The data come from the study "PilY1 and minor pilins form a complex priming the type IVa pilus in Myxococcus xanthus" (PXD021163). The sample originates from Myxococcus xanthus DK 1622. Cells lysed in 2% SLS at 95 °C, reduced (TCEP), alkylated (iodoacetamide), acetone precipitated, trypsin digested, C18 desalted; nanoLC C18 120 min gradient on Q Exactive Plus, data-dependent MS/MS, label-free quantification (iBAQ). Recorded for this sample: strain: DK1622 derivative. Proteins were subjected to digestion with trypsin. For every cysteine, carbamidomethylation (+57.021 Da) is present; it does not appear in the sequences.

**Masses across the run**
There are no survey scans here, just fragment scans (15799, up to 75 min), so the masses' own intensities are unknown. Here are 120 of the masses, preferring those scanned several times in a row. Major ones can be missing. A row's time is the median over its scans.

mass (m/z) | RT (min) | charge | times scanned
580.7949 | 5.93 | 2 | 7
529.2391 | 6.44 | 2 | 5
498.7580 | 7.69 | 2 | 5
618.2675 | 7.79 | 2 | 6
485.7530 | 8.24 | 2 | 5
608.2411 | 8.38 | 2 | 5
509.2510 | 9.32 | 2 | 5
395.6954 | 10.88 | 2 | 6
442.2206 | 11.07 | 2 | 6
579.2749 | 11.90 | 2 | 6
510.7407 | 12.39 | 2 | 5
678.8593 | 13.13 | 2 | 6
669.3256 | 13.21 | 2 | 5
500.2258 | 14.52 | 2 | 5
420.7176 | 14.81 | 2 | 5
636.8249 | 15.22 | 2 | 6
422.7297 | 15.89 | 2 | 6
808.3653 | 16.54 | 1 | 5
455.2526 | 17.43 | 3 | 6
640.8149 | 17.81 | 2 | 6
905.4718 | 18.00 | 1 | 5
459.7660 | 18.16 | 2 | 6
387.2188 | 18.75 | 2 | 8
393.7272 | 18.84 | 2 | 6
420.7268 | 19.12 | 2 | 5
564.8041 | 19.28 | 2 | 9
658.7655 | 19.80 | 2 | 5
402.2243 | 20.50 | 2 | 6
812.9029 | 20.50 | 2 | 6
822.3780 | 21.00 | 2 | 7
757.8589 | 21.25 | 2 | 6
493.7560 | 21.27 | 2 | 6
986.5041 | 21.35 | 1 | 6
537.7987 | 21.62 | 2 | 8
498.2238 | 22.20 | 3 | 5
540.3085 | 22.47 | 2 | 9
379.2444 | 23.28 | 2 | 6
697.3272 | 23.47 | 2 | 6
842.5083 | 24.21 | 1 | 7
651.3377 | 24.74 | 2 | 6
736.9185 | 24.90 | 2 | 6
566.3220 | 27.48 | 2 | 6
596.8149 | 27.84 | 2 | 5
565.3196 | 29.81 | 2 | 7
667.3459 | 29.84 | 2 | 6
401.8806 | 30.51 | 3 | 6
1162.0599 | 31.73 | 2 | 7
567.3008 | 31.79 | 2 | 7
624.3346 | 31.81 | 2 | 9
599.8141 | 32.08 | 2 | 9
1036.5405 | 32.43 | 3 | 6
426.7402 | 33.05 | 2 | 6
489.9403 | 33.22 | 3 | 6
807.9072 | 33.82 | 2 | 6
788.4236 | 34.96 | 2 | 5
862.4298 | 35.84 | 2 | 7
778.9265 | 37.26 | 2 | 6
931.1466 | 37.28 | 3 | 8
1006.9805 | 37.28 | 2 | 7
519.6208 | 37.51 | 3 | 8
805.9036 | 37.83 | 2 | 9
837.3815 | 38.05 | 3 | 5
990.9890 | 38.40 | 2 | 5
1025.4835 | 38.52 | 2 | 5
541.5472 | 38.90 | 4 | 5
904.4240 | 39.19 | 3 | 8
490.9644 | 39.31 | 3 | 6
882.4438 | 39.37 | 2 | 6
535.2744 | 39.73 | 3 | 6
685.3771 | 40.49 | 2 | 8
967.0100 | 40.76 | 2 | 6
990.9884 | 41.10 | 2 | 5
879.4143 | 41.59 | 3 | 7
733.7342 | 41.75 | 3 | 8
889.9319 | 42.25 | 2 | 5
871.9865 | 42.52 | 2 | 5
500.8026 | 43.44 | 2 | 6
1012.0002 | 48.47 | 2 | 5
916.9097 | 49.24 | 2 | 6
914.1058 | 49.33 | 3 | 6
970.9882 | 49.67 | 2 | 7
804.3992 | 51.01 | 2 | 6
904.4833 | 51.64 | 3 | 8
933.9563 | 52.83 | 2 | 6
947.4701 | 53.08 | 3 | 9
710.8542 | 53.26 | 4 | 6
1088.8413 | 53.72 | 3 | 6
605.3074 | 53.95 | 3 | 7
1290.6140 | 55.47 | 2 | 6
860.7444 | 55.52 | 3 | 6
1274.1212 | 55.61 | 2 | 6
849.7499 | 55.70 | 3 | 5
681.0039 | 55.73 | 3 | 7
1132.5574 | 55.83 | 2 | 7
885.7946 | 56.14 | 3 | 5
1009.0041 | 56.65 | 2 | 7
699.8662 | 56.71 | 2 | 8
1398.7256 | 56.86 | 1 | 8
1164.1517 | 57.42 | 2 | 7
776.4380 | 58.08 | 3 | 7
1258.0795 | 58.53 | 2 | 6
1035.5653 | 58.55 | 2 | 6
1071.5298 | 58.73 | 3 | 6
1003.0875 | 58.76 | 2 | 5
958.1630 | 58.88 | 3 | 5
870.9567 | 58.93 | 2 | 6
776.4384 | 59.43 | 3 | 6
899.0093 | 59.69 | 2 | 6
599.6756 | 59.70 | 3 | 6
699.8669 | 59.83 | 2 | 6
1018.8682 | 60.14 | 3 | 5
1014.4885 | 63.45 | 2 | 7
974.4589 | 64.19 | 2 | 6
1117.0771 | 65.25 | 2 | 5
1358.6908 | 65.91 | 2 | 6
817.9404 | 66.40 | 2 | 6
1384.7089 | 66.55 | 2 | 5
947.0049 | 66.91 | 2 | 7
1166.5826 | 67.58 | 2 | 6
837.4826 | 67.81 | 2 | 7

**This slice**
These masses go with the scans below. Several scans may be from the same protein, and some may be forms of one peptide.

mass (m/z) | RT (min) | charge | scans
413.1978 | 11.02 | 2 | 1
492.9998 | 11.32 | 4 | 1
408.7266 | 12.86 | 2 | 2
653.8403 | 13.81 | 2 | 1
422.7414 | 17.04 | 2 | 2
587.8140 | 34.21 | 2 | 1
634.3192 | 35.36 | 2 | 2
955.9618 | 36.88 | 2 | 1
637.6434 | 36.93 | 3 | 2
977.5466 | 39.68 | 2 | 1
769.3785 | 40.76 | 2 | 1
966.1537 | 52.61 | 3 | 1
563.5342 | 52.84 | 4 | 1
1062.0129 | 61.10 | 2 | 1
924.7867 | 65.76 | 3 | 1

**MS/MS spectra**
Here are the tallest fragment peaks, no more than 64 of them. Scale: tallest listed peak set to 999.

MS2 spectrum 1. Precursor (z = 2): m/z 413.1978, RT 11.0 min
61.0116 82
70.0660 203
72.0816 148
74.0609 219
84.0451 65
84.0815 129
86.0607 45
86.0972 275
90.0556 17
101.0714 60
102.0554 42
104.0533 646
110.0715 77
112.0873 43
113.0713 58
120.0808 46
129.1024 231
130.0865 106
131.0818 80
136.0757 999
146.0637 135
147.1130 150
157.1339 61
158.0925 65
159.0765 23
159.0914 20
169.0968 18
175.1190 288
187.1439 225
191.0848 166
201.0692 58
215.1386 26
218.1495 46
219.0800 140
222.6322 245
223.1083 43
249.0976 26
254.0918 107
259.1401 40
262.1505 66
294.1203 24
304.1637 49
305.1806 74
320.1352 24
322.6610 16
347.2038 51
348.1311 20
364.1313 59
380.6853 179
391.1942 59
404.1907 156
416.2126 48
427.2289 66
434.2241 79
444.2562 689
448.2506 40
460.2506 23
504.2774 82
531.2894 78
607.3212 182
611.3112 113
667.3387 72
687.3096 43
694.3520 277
Call: MSYPATR, probability 99%
Peak labels: 136.0757 -> immonium Y, 444.2562 -> y(4)+, 104.0533 -> immonium M, 175.1190 -> y(1)+, 694.3520 -> y(6)+, 222.6322 -> y(4)++, 74.0609 -> immonium T, 70.0660 -> immonium P, 607.3212 -> y(5)+, 191.0848 -> a(2)+, 404.1907 -> prec-H2O++, 219.0800 -> b(2)+, 427.2289 -> y(4)-NH3+, 158.0925 -> y(1)-NH3+, 364.1313 -> b(3)-H2O+, 201.0692 -> b(2)-H2O+, 347.2038 -> y(3)+, 304.1637 -> y(5)++, 112.0873 -> immonium R-NH3, 259.1401 -> y(2)-NH3+, 169.0968 -> int. PA

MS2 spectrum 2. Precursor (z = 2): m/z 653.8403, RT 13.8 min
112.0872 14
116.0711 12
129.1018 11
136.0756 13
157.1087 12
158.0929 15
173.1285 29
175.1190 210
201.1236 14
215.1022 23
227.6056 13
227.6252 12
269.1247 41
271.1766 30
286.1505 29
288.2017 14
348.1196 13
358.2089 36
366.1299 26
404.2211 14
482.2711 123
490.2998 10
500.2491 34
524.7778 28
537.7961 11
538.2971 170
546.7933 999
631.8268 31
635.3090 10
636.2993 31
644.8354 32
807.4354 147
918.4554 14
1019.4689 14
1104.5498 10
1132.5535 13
Call: VDERPGYTTIR, probability 99%
Peak labels: 546.7933 -> y(9)++, 175.1190 -> y(1)+, 807.4354 -> y(7)+, 482.2711 -> y(8)++, 500.2491 -> b(4)+, 644.8354 -> prec-H2O++, 271.1766 -> y(2)-NH3+, 286.1505 -> int. ER, 215.1022 -> b(2)+, 158.0929 -> y(1)-NH3+, 404.2211 -> y(7)++, 1019.4689 -> b(9)+, 288.2017 -> y(2)+, 112.0872 -> immonium R-NH3, 1132.5535 -> b(10)+, 136.0756 -> immonium Y, 157.1087 -> y(1)-H2O+, 490.2998 -> y(4)+

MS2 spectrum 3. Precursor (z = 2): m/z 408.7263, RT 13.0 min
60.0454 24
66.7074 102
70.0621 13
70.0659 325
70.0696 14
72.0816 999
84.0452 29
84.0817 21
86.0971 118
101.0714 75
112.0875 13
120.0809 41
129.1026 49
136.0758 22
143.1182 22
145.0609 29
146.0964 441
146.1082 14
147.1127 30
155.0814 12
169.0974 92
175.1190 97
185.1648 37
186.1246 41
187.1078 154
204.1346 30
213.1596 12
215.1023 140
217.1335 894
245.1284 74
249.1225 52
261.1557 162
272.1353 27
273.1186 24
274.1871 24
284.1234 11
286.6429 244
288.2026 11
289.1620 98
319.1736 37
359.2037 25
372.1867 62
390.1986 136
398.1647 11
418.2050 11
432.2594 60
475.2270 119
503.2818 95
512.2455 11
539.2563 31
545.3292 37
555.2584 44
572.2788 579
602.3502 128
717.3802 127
Call: VDVIEGGK, probability 99%
Peak labels: 72.0816 -> immonium V, 261.1557 -> y(3)+, 187.1078 -> a(2)+, 215.1023 -> b(2)+, 390.1986 -> y(4)+, 602.3502 -> y(6)+, 717.3802 -> y(7)+, 86.0971 -> immonium L/I, 503.2818 -> y(5)+, 372.1867 -> y(4)-H2O+, 129.1026 -> y(1)-H2O+, 186.1246 -> y(2)-H2O+, 147.1127 -> y(1)+, 204.1346 -> y(2)+, 84.0452 -> immonium E-H2O, 84.0817 -> immonium K-NH3

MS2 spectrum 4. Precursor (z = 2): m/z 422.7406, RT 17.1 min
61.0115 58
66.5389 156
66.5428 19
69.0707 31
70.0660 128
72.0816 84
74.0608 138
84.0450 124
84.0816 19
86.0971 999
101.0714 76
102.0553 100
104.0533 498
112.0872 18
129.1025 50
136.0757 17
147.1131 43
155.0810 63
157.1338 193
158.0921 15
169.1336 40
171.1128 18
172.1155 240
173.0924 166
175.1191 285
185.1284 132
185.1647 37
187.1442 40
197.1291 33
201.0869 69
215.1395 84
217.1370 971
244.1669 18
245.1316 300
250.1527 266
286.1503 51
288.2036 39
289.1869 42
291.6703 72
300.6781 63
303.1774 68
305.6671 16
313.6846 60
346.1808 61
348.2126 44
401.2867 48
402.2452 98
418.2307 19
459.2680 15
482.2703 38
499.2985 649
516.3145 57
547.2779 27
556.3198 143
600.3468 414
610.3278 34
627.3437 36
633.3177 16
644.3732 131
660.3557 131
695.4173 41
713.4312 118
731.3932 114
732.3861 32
Call: MLTPVQR, probability 99%
Peak labels: 86.0971 -> immonium L/I, 217.1370 -> a(2)+, 499.2985 -> y(4)+, 104.0533 -> immonium M, 600.3468 -> y(5)+, 245.1316 -> b(2)+, 175.1191 -> y(1)+, 250.1527 -> y(4)++, 74.0608 -> immonium T, 70.0660 -> immonium P, 84.0450 -> immonium Q-NH3, 713.4312 -> y(6)+, 402.2452 -> y(3)+, 72.0816 -> immonium V, 215.1395 -> int. LT, 101.0714 -> immonium Q, 291.6703 -> y(5)-H2O++, 303.1774 -> y(2)+, 300.6781 -> y(5)++, 346.1808 -> b(3)+, 286.1503 -> y(2)-NH3+, 348.2126 -> y(6)-H2O++, 695.4173 -> y(6)-H2O+, 169.1336 -> int. PV-CO, 187.1442 -> int. LT-CO, 482.2703 -> y(4)-NH3+, 197.1291 -> int. PV, 112.0872 -> immonium R-NH3, 158.0921 -> y(1)-NH3+
Looks chimeric with: IALEEAAK (2+), giving 147.1131 -> y(1)+, 185.1284 -> b(2)+, 289.1869 -> y(3)+, 418.2307 -> y(4)+, 660.3557 -> y(6)+, 731.3932 -> y(7)+

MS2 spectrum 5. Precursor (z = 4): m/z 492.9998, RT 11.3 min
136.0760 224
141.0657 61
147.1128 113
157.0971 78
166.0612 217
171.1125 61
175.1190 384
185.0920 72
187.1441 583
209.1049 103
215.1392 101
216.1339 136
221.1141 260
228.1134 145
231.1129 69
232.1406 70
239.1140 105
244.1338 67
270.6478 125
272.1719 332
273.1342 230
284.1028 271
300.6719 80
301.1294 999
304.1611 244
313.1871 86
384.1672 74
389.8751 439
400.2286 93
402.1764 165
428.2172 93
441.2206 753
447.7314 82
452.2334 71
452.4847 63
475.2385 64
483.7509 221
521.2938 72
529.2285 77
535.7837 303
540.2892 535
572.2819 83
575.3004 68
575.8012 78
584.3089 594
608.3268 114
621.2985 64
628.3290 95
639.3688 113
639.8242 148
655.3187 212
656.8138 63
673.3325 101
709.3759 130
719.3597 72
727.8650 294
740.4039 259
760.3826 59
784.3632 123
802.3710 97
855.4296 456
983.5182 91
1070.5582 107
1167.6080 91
Call: YHTLGTEPSKDTVVHER, probability 99%
Peak labels: 301.1294 -> b(2)+, 441.2206 -> y(3)+, 584.3089 -> y(10)++, 187.1441 -> int. TL-CO, 540.2892 -> y(4)+, 855.4296 -> y(7)+, 389.8751 -> y(10)+++, 175.1190 -> y(1)+, 535.7837 -> y(9)++, 727.8650 -> y(13)++, 221.1141 -> y(3)++, 740.4039 -> y(6)+, 304.1611 -> y(2)+, 273.1342 -> a(2)+, 136.0760 -> immonium Y, 483.7509 -> y(8)-NH3++, 655.3187 -> b(6)-H2O+, 402.1764 -> b(3)+, 639.8242 -> y(11)-H2O++, 216.1339 -> int. SK, 270.6478 -> y(4)++, 784.3632 -> b(7)-H2O+, 1070.5582 -> y(9)+, 239.1140 -> int. HT, 215.1392 -> int. TL, 673.3325 -> b(6)+, 802.3710 -> b(7)+, 628.3290 -> int. PSKDTV, 428.2172 -> y(7)++, 1167.6080 -> y(10)+, 983.5182 -> y(8)+, 313.1871 -> int. PSK, 572.2819 -> b(5)+, 575.8012 -> y(10)-NH3++, 157.0971 -> int. PS-CO, 384.1672 -> b(3)-H2O+, 185.0920 -> int. PS, 452.2334 -> y(16)++++, 575.3004 -> y(10)-H2O++, 656.8138 -> b(12)-H2O++, 452.4847 -> y(16)++++ iso1, 171.1125 -> int. LG

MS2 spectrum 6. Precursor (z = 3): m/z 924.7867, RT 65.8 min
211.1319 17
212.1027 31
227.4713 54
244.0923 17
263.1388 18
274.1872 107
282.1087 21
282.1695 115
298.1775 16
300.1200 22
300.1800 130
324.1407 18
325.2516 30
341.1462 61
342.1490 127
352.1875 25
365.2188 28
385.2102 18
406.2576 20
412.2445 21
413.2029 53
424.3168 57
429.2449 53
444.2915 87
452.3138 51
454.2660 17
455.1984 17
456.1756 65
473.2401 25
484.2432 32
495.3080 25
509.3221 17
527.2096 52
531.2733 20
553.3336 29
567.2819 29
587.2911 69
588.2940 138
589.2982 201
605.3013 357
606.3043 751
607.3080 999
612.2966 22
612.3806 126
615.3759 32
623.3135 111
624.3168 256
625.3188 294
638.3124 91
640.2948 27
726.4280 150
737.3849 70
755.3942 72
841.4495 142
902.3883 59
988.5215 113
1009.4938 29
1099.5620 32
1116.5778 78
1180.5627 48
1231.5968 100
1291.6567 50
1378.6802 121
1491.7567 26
Call: DSPLATAVPNEDALFDQFDNPAGIVR, probability 99%
Peak labels: 607.3080 -> y(11)-H2O++, 726.4280 -> y(7)+, 841.4495 -> y(8)+, 612.3806 -> y(6)+, 1378.6802 -> y(12)+, 988.5215 -> y(9)+, 274.1872 -> y(2)+, 1231.5968 -> y(11)+, 638.3124 -> b(7)-H2O+, 444.2915 -> y(4)+, 1116.5778 -> y(10)+, 755.3942 -> b(8)+, 737.3849 -> b(8)-H2O+, 456.1756 -> int. PNED, 341.1462 -> int. PNE, 413.2029 -> b(4)+, 527.2096 -> int. PNEDA, 1180.5627 -> y(22)++, 484.2432 -> b(5)+, 1099.5620 -> y(10)-NH3+, 212.1027 -> int. PN, 1009.4938 -> y(18)++, 553.3336 -> int. PLATAV, 567.2819 -> b(6)-H2O+, 640.2948 -> int. PNEDAL, 1491.7567 -> y(13)+, 300.1200 -> b(3)+, 282.1087 -> b(3)-H2O+, 385.2102 -> a(4)+, 454.2660 -> int. PLATA, 244.0923 -> int. NE, 298.1775 -> y(6)-NH3++

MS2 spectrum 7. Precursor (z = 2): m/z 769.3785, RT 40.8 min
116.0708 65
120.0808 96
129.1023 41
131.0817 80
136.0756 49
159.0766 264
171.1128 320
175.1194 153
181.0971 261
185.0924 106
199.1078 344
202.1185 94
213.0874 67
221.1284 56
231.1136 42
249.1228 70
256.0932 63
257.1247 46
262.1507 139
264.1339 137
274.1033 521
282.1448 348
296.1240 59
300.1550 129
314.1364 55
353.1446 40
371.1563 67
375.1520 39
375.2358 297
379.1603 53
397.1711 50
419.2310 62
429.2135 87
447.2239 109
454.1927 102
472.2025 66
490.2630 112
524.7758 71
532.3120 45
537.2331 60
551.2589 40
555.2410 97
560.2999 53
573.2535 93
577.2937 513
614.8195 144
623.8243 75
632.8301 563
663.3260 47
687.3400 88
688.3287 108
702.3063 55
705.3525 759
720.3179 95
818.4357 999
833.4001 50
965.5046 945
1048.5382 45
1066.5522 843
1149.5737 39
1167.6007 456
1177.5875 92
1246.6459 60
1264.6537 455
Call: TGDPTTFLQSDLSR, probability 99%
Peak labels: 818.4357 -> y(7)+, 965.5046 -> y(8)+, 1066.5522 -> y(9)+, 705.3525 -> y(6)+, 632.8301 -> y(11)++, 274.1033 -> b(3)+, 577.2937 -> y(5)+, 1167.6007 -> y(10)+, 1264.6537 -> y(11)+, 282.1448 -> int. PTT-H2O, 199.1078 -> int. PT, 171.1128 -> int. PT-CO, 375.2358 -> y(3)+, 159.0766 -> b(2)+, 181.0971 -> int. PT-H2O, 175.1194 -> y(1)+, 262.1507 -> y(2)+, 300.1550 -> int. PTT, 490.2630 -> y(4)+, 447.2239 -> int. PTTF, 688.3287 -> y(6)-NH3+, 185.0924 -> int. DP-CO, 454.1927 -> b(5)-H2O+, 555.2410 -> b(6)-H2O+, 120.0808 -> immonium F, 720.3179 -> b(7)+, 573.2535 -> b(6)+, 687.3400 -> y(6)-H2O+, 131.0817 -> a(2)+, 623.8243 -> y(11)-H2O++, 524.7758 -> y(9)-H2O++, 249.1228 -> int. TF, 213.0874 -> int. DP, 371.1563 -> b(4)+, 472.2025 -> b(5)+, 256.0932 -> b(3)-H2O+, 1246.6459 -> y(11)-H2O+, 296.1240 -> int. DPT-H2O, 221.1284 -> int. TF-CO, 702.3063 -> b(7)-H2O+, 314.1364 -> int. DPT, 833.4001 -> b(8)+, 1048.5382 -> y(9)-H2O+, 231.1136 -> int. TF-H2O, 353.1446 -> b(4)-H2O+

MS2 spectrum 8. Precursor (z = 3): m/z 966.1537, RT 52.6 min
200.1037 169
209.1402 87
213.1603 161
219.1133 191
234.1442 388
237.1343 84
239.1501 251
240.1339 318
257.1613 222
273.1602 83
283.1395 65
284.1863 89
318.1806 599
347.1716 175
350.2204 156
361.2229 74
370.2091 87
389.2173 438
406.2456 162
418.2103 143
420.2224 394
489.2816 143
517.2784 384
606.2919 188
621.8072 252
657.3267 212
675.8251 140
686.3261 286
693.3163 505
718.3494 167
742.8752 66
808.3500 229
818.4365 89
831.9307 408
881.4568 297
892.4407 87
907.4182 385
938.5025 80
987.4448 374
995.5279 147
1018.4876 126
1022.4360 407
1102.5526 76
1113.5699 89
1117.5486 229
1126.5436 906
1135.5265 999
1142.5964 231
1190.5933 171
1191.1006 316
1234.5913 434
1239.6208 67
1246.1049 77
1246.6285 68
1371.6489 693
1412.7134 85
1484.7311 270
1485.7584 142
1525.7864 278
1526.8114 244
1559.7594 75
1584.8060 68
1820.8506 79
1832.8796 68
Call: VAFAQKPNAADEAVLHVIDVDSGEWSK, probability 99%
Peak labels: 1135.5265 -> y(10)+, 1126.5436 -> y(21)++, 1371.6489 -> y(12)+, 318.1806 -> b(3)+, 693.3163 -> y(6)+, 389.2173 -> b(4)+, 1234.5913 -> y(11)+, 831.9307 -> b(16)++, 1022.4360 -> y(9)+, 420.2224 -> y(3)+, 234.1442 -> y(2)+, 907.4182 -> y(8)+, 517.2784 -> b(5)+, 1191.1006 -> y(22)++ iso1, 881.4568 -> b(17)++, 686.3261 -> y(12)++, 1525.7864 -> b(15)+, 1484.7311 -> y(13)+, 621.8072 -> b(12)++, 1117.5486 -> y(21)-H2O++, 808.3500 -> y(7)+, 257.1613 -> int. QK, 657.3267 -> b(13)++, 219.1133 -> int. AF, 606.2919 -> y(5)+, 347.1716 -> int. FAQ, 1190.5933 -> y(22)++, 200.1037 -> int. AQ, 213.1603 -> int. VL, 350.2204 -> int. VLH, 995.5279 -> b(19)++, 489.2816 -> a(5)+, 418.2103 -> int. AFAQ, 1113.5699 -> b(11)+, 892.4407 -> y(16)++, 209.1402 -> int. HV-CO, 1412.7134 -> b(14)+, 237.1343 -> int. HV, 1246.1049 -> y(23)-NH3++, 1102.5526 -> b(21)++, 361.2229 -> a(4)+, 742.8752 -> y(13)++, 283.1395 -> int. PNA

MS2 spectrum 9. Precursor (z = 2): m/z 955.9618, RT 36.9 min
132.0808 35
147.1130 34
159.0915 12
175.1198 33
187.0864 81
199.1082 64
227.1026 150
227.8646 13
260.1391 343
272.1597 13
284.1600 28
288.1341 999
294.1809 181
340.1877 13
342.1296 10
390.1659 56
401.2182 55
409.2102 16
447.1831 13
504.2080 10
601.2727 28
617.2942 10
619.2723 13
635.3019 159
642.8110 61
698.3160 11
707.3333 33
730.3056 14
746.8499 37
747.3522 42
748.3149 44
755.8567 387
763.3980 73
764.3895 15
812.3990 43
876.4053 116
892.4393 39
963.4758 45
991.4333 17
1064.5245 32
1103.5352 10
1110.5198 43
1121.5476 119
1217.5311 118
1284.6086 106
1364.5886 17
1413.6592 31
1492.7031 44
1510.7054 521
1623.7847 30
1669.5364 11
Call: TWIPEYGTAEKPEDFK, probability 99%
Peak labels: 288.1341 -> b(2)+, 1510.7054 -> y(13)+, 755.8567 -> y(13)++, 260.1391 -> a(2)+, 294.1809 -> y(2)+, 635.3019 -> y(5)+, 227.1026 -> int. PE, 1121.5476 -> y(10)+, 1284.6086 -> y(11)+, 763.3980 -> y(6)+, 199.1082 -> int. PE-CO, 642.8110 -> y(11)++, 390.1659 -> int. PEY, 401.2182 -> b(3)+, 963.4758 -> y(8)+, 1492.7031 -> y(13)-H2O+, 812.3990 -> y(14)++, 747.3522 -> y(13)-H2O++ iso1, 892.4393 -> y(7)+, 746.8499 -> y(13)-H2O++, 147.1130 -> y(1)+, 707.3333 -> y(12)++, 1064.5245 -> y(9)+, 1413.6592 -> y(12)+, 1623.7847 -> y(14)+, 409.2102 -> y(3)+, 619.2723 -> int. PEYGTA, 340.1877 -> int. IPE, 159.0915 -> immonium W, 1103.5352 -> y(10)-H2O+, 342.1296 -> int. PED, 617.2942 -> y(5)-H2O+

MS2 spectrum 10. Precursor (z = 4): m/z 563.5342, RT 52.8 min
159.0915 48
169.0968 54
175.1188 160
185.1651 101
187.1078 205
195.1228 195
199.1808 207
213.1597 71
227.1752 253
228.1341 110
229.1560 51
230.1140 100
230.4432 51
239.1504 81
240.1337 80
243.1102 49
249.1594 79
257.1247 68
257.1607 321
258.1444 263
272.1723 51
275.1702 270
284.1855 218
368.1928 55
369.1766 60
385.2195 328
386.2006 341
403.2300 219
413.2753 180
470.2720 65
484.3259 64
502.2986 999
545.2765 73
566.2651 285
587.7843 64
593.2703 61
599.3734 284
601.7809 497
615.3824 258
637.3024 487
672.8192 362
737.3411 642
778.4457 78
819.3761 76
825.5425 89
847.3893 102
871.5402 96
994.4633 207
Call: KQNVFDDFHAAAEYLVQQK, probability 99%
Peak labels: 502.2986 -> y(4)+, 737.3411 -> b(13)++, 601.7809 -> b(10)++, 637.3024 -> b(11)++, 672.8192 -> b(12)++, 386.2006 -> y(3)-NH3+, 385.2195 -> y(3)-H2O+, 257.1607 -> b(2)+, 566.2651 -> b(9)++, 275.1702 -> y(2)+, 258.1444 -> y(2)-NH3+, 615.3824 -> y(5)+, 403.2300 -> y(3)+, 994.4633 -> b(8)+, 228.1341 -> int. VQ, 847.3893 -> b(7)+, 185.1651 -> int. LV-CO, 239.1504 -> b(2)-H2O+, 240.1337 -> b(2)-NH3+, 778.4457 -> y(6)+, 213.1597 -> int. LV, 257.1247 -> int. QQ, 470.2720 -> b(4)+, 593.2703 -> b(10)-NH3++, 243.1102 -> int. QN

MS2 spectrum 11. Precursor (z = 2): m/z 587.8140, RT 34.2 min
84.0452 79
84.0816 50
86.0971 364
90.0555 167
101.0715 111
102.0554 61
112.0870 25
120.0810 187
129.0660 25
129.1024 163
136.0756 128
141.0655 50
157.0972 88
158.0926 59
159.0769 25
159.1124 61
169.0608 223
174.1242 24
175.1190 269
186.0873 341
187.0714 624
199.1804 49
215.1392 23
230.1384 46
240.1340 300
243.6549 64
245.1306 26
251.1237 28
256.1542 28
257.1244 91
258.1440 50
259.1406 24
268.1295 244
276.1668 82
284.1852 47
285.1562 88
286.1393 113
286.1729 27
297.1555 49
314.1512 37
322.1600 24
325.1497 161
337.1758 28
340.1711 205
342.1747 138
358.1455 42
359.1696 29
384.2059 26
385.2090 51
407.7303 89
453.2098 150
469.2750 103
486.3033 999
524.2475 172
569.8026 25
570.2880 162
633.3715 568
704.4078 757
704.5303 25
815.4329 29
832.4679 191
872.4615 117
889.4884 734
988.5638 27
Call: EGVGQAFPLTR, probability 99%
Peak labels: 486.3033 -> y(4)+, 704.4078 -> y(6)+, 889.4884 -> y(8)+, 187.0714 -> b(2)+, 633.3715 -> y(5)+, 86.0971 -> immonium L/I, 186.0873 -> int. GQ, 175.1190 -> y(1)+, 268.1295 -> b(3)-H2O+, 169.0608 -> b(2)-H2O+, 832.4679 -> y(7)+, 120.0810 -> immonium F, 524.2475 -> b(6)-H2O+, 129.1024 -> int. GV-CO, 325.1497 -> b(4)-H2O+, 453.2098 -> b(5)-H2O+, 342.1747 -> int. GVGQ, 872.4615 -> y(8)-NH3+, 286.1393 -> b(3)+, 101.0715 -> immonium Q, 469.2750 -> y(4)-NH3+, 257.1244 -> int. GQA, 407.7303 -> y(7)-H2O++, 285.1562 -> int. VGQ, 157.0972 -> int. GV, 276.1668 -> y(2)+, 84.0452 -> immonium E-H2O, 102.0554 -> a(1)+, 158.0926 -> y(1)-NH3+, 258.1440 -> a(3)+, 988.5638 -> y(9)+, 245.1306 -> int. FP, 159.0769 -> a(2)+, 112.0870 -> immonium R-NH3, 259.1406 -> y(2)-NH3+, 215.1392 -> int. LT

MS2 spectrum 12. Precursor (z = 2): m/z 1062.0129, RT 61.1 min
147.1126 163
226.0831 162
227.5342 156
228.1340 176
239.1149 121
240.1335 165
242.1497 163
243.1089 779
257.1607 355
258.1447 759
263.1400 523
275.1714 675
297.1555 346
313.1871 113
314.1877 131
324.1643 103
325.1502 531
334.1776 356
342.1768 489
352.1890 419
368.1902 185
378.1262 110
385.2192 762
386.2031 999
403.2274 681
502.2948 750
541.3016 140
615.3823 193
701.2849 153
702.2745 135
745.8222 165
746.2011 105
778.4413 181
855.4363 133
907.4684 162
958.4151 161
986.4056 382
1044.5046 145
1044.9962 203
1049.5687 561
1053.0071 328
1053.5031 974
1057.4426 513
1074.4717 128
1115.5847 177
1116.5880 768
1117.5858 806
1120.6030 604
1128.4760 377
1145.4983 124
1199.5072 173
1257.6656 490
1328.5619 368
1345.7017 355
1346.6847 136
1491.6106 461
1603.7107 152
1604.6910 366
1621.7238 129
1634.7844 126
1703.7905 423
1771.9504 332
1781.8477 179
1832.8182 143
Relative to scan 10, the neutral mass is about 128.10 Da lighter. Recurring here: that scan's y(2)+, y(3)+, y(4)+, y(5)+ and y(6)+. Moved by the same mass: that scan's b(4)+ to 342.1768 (b(3)+ here).
Call: QNVFDDFHAAAEYLVQQK, probability 99%
Peak labels: 386.2031 -> y(3)-NH3+, 1053.5031 -> prec-NH3++, 243.1089 -> b(2)+, 385.2192 -> y(3)-H2O+, 258.1447 -> y(2)-NH3+, 502.2948 -> y(4)+, 403.2274 -> y(3)+, 275.1714 -> y(2)+, 1120.6030 -> y(10)+, 1049.5687 -> y(9)+, 325.1502 -> b(3)-NH3+, 1057.4426 -> b(9)-NH3+, 1257.6656 -> y(11)+, 342.1768 -> b(3)+, 1491.6106 -> b(13)-NH3+, 1703.7905 -> b(15)-NH3+, 986.4056 -> b(8)-NH3+, 1128.4760 -> b(10)-NH3+, 1328.5619 -> b(12)-NH3+, 1604.6910 -> b(14)-NH3+, 257.1607 -> y(2)-H2O+, 1053.0071 -> prec-H2O++, 615.3823 -> y(5)+, 778.4413 -> y(6)+, 1781.8477 -> y(15)+, 228.1340 -> int. VQ, 1199.5072 -> b(11)-NH3+, 745.8222 -> b(13)-H2O++, 147.1126 -> y(1)+, 226.0831 -> b(2)-NH3+, 701.2849 -> b(6)-H2O+, 1603.7107 -> b(14)-H2O+, 702.2745 -> b(6)-NH3+, 314.1877 -> a(3)+, 1621.7238 -> b(14)+, 1074.4717 -> b(9)+, 1634.7844 -> y(14)+, 1145.4983 -> b(10)+, 378.1262 -> int. FDD, 324.1643 -> b(3)-H2O+

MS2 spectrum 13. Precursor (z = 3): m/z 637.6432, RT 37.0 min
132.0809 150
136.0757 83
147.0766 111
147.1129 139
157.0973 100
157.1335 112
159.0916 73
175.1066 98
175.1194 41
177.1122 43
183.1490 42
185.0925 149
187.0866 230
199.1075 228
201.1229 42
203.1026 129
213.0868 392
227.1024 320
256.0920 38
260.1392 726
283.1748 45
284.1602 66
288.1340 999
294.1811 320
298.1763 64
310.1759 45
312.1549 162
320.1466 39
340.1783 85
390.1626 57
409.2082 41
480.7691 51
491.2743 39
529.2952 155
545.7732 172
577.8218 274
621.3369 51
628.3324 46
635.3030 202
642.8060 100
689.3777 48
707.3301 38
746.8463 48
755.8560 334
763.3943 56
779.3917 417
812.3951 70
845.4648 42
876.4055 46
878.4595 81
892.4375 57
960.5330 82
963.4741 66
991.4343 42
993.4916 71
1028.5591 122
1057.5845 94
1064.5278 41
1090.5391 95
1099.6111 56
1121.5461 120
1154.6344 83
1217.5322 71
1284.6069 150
The same neutral mass as scan 9, at another charge and at about the same time. Shared peaks include scan 9's y(8)+, y(9)+, y(10)+, y(11)+, y(11)++, y(12)++, y(13)++ and y(14)++.
Call: TWIPEYGTAEKPEDFK, probability 99%
Peak labels: 288.1340 -> b(2)+, 260.1392 -> a(2)+, 755.8560 -> y(13)++, 294.1811 -> y(2)+, 227.1024 -> int. PE, 199.1075 -> int. PE-CO, 635.3030 -> y(5)+, 1284.6069 -> y(11)+, 147.1129 -> y(1)+, 1121.5461 -> y(10)+, 642.8060 -> y(11)++, 136.0757 -> immonium Y, 159.0916 -> immonium W, 812.3951 -> y(14)++, 963.4741 -> y(8)+, 892.4375 -> y(7)+, 390.1626 -> int. PEY, 763.3943 -> y(6)+, 746.8463 -> y(13)-H2O++, 1064.5278 -> y(9)+, 409.2082 -> y(3)+, 707.3301 -> y(12)++

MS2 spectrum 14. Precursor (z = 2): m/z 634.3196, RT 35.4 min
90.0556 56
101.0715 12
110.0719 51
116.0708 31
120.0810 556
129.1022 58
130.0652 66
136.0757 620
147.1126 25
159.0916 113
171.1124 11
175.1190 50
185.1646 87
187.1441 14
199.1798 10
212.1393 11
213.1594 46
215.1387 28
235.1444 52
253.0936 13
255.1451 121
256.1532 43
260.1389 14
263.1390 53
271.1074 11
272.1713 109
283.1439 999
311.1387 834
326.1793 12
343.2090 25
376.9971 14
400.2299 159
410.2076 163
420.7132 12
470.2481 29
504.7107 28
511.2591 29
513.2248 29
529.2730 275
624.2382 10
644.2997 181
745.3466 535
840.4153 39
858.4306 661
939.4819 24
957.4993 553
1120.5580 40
Call: FYVLTDEGAPR, probability 99%
Peak labels: 283.1439 -> a(2)+, 311.1387 -> b(2)+, 858.4306 -> y(8)+, 136.0757 -> immonium Y, 120.0810 -> immonium F, 957.4993 -> y(9)+, 745.3466 -> y(7)+, 529.2730 -> y(5)+, 644.2997 -> y(6)+, 410.2076 -> b(3)+, 400.2299 -> y(4)+, 255.1451 -> y(2)-NH3+, 272.1713 -> y(2)+, 185.1646 -> int. VL-CO, 263.1390 -> int. YV, 235.1444 -> int. YV-CO, 175.1190 -> y(1)+, 213.1594 -> int. VL, 1120.5580 -> y(10)+, 840.4153 -> y(8)-H2O+, 470.2481 -> y(9)-H2O++, 511.2591 -> y(5)-H2O+, 215.1387 -> int. LT, 343.2090 -> y(3)+, 939.4819 -> y(9)-H2O+, 187.1441 -> int. LT-CO, 420.7132 -> y(8)-H2O++, 326.1793 -> y(3)-NH3+

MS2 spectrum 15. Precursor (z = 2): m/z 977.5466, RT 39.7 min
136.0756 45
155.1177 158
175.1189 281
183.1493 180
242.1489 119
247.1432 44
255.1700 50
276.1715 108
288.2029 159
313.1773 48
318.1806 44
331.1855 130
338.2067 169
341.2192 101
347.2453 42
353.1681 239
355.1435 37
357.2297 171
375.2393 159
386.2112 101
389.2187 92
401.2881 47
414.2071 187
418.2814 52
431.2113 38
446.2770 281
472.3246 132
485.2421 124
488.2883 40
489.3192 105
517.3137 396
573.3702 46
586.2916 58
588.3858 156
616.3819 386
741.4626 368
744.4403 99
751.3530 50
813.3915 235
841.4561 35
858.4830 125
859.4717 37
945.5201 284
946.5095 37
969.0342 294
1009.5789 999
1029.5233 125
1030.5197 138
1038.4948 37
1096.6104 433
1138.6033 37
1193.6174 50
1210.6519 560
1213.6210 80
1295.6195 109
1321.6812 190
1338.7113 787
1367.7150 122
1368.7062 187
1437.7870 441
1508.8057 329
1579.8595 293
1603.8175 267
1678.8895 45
Call: KFVAAVQNSPGNPATALLR, probability 99%
Peak labels: 1009.5789 -> y(10)+, 1338.7113 -> y(13)+, 1210.6519 -> y(12)+, 1437.7870 -> y(14)+, 1096.6104 -> y(11)+, 517.3137 -> b(5)+, 616.3819 -> b(6)+, 741.4626 -> y(7)+, 1508.8057 -> y(15)+, 969.0342 -> prec-NH3++, 1579.8595 -> y(16)+, 945.5201 -> b(9)+, 175.1189 -> y(1)+, 446.2770 -> b(4)+, 1321.6812 -> y(13)-NH3+, 357.2297 -> b(3)-H2O+, 375.2393 -> b(3)+, 288.2029 -> y(2)+, 588.3858 -> a(6)+, 472.3246 -> y(4)+, 858.4830 -> b(8)+, 242.1489 -> int. VAA, 276.1715 -> b(2)+, 489.3192 -> a(5)+, 341.2192 -> int. VAAV, 744.4403 -> b(7)+, 389.2187 -> int. FVAA, 418.2814 -> a(4)+, 1193.6174 -> y(12)-NH3+, 401.2881 -> y(3)+, 573.3702 -> y(5)+, 318.1806 -> int. FVA, 247.1432 -> int. FV, 347.2453 -> a(3)+, 841.4561 -> b(8)-NH3+

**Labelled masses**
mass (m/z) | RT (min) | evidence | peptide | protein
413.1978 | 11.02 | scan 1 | MSYPATR | pep
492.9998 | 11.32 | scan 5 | YHTLGTEPSKDTVVHER | pep
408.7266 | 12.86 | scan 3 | VDVIEGGK | pep
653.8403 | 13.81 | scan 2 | VDERPGYTTIR | pep
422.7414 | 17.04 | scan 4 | MLTPVQR | Pilus biogenesis protein, TadE family (Q1DFE5)
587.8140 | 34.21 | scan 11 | EGVGQAFPLTR | Membrane protein (Q1DFE9)
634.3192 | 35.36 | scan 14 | FYVLTDEGAPR | pep
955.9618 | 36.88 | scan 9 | TWIPEYGTAEKPEDFK | pep
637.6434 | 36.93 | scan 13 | TWIPEYGTAEKPEDFK | pep
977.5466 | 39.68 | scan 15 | KFVAAVQNSPGNPATALLR | pep
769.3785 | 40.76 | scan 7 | TGDPTTFLQSDLSR | pep
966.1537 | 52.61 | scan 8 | VAFAQKPNAADEAVLHVIDVDSGEWSK | pep
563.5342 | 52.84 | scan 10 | KQNVFDDFHAAAEYLVQQK | pep
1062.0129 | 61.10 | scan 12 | QNVFDDFHAAAEYLVQQK | pep
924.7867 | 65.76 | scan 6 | DSPLATAVPNEDALFDQFDNPAGIVR | Pilus biogenesis protein, TadE family (Q1DFE5)

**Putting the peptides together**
- Scans 1, 2, 3, 5, 7, 8, 9, 10, 12, 13, 14 and 15: 11 peptides of prolyl oligopeptidase (pep, Q1DAS8). These scans cover residues 1-7, 135-169, 195-236, 284-294, 502-520, 573-588 and 626-644 of its 689 residues.
- Scans 4 and 6: 2 peptides of Pilus biogenesis protein, TadE family (MXAN_0354, Q1DFE5). These scans cover residues 180-205 and 290-296 of its 311 residues.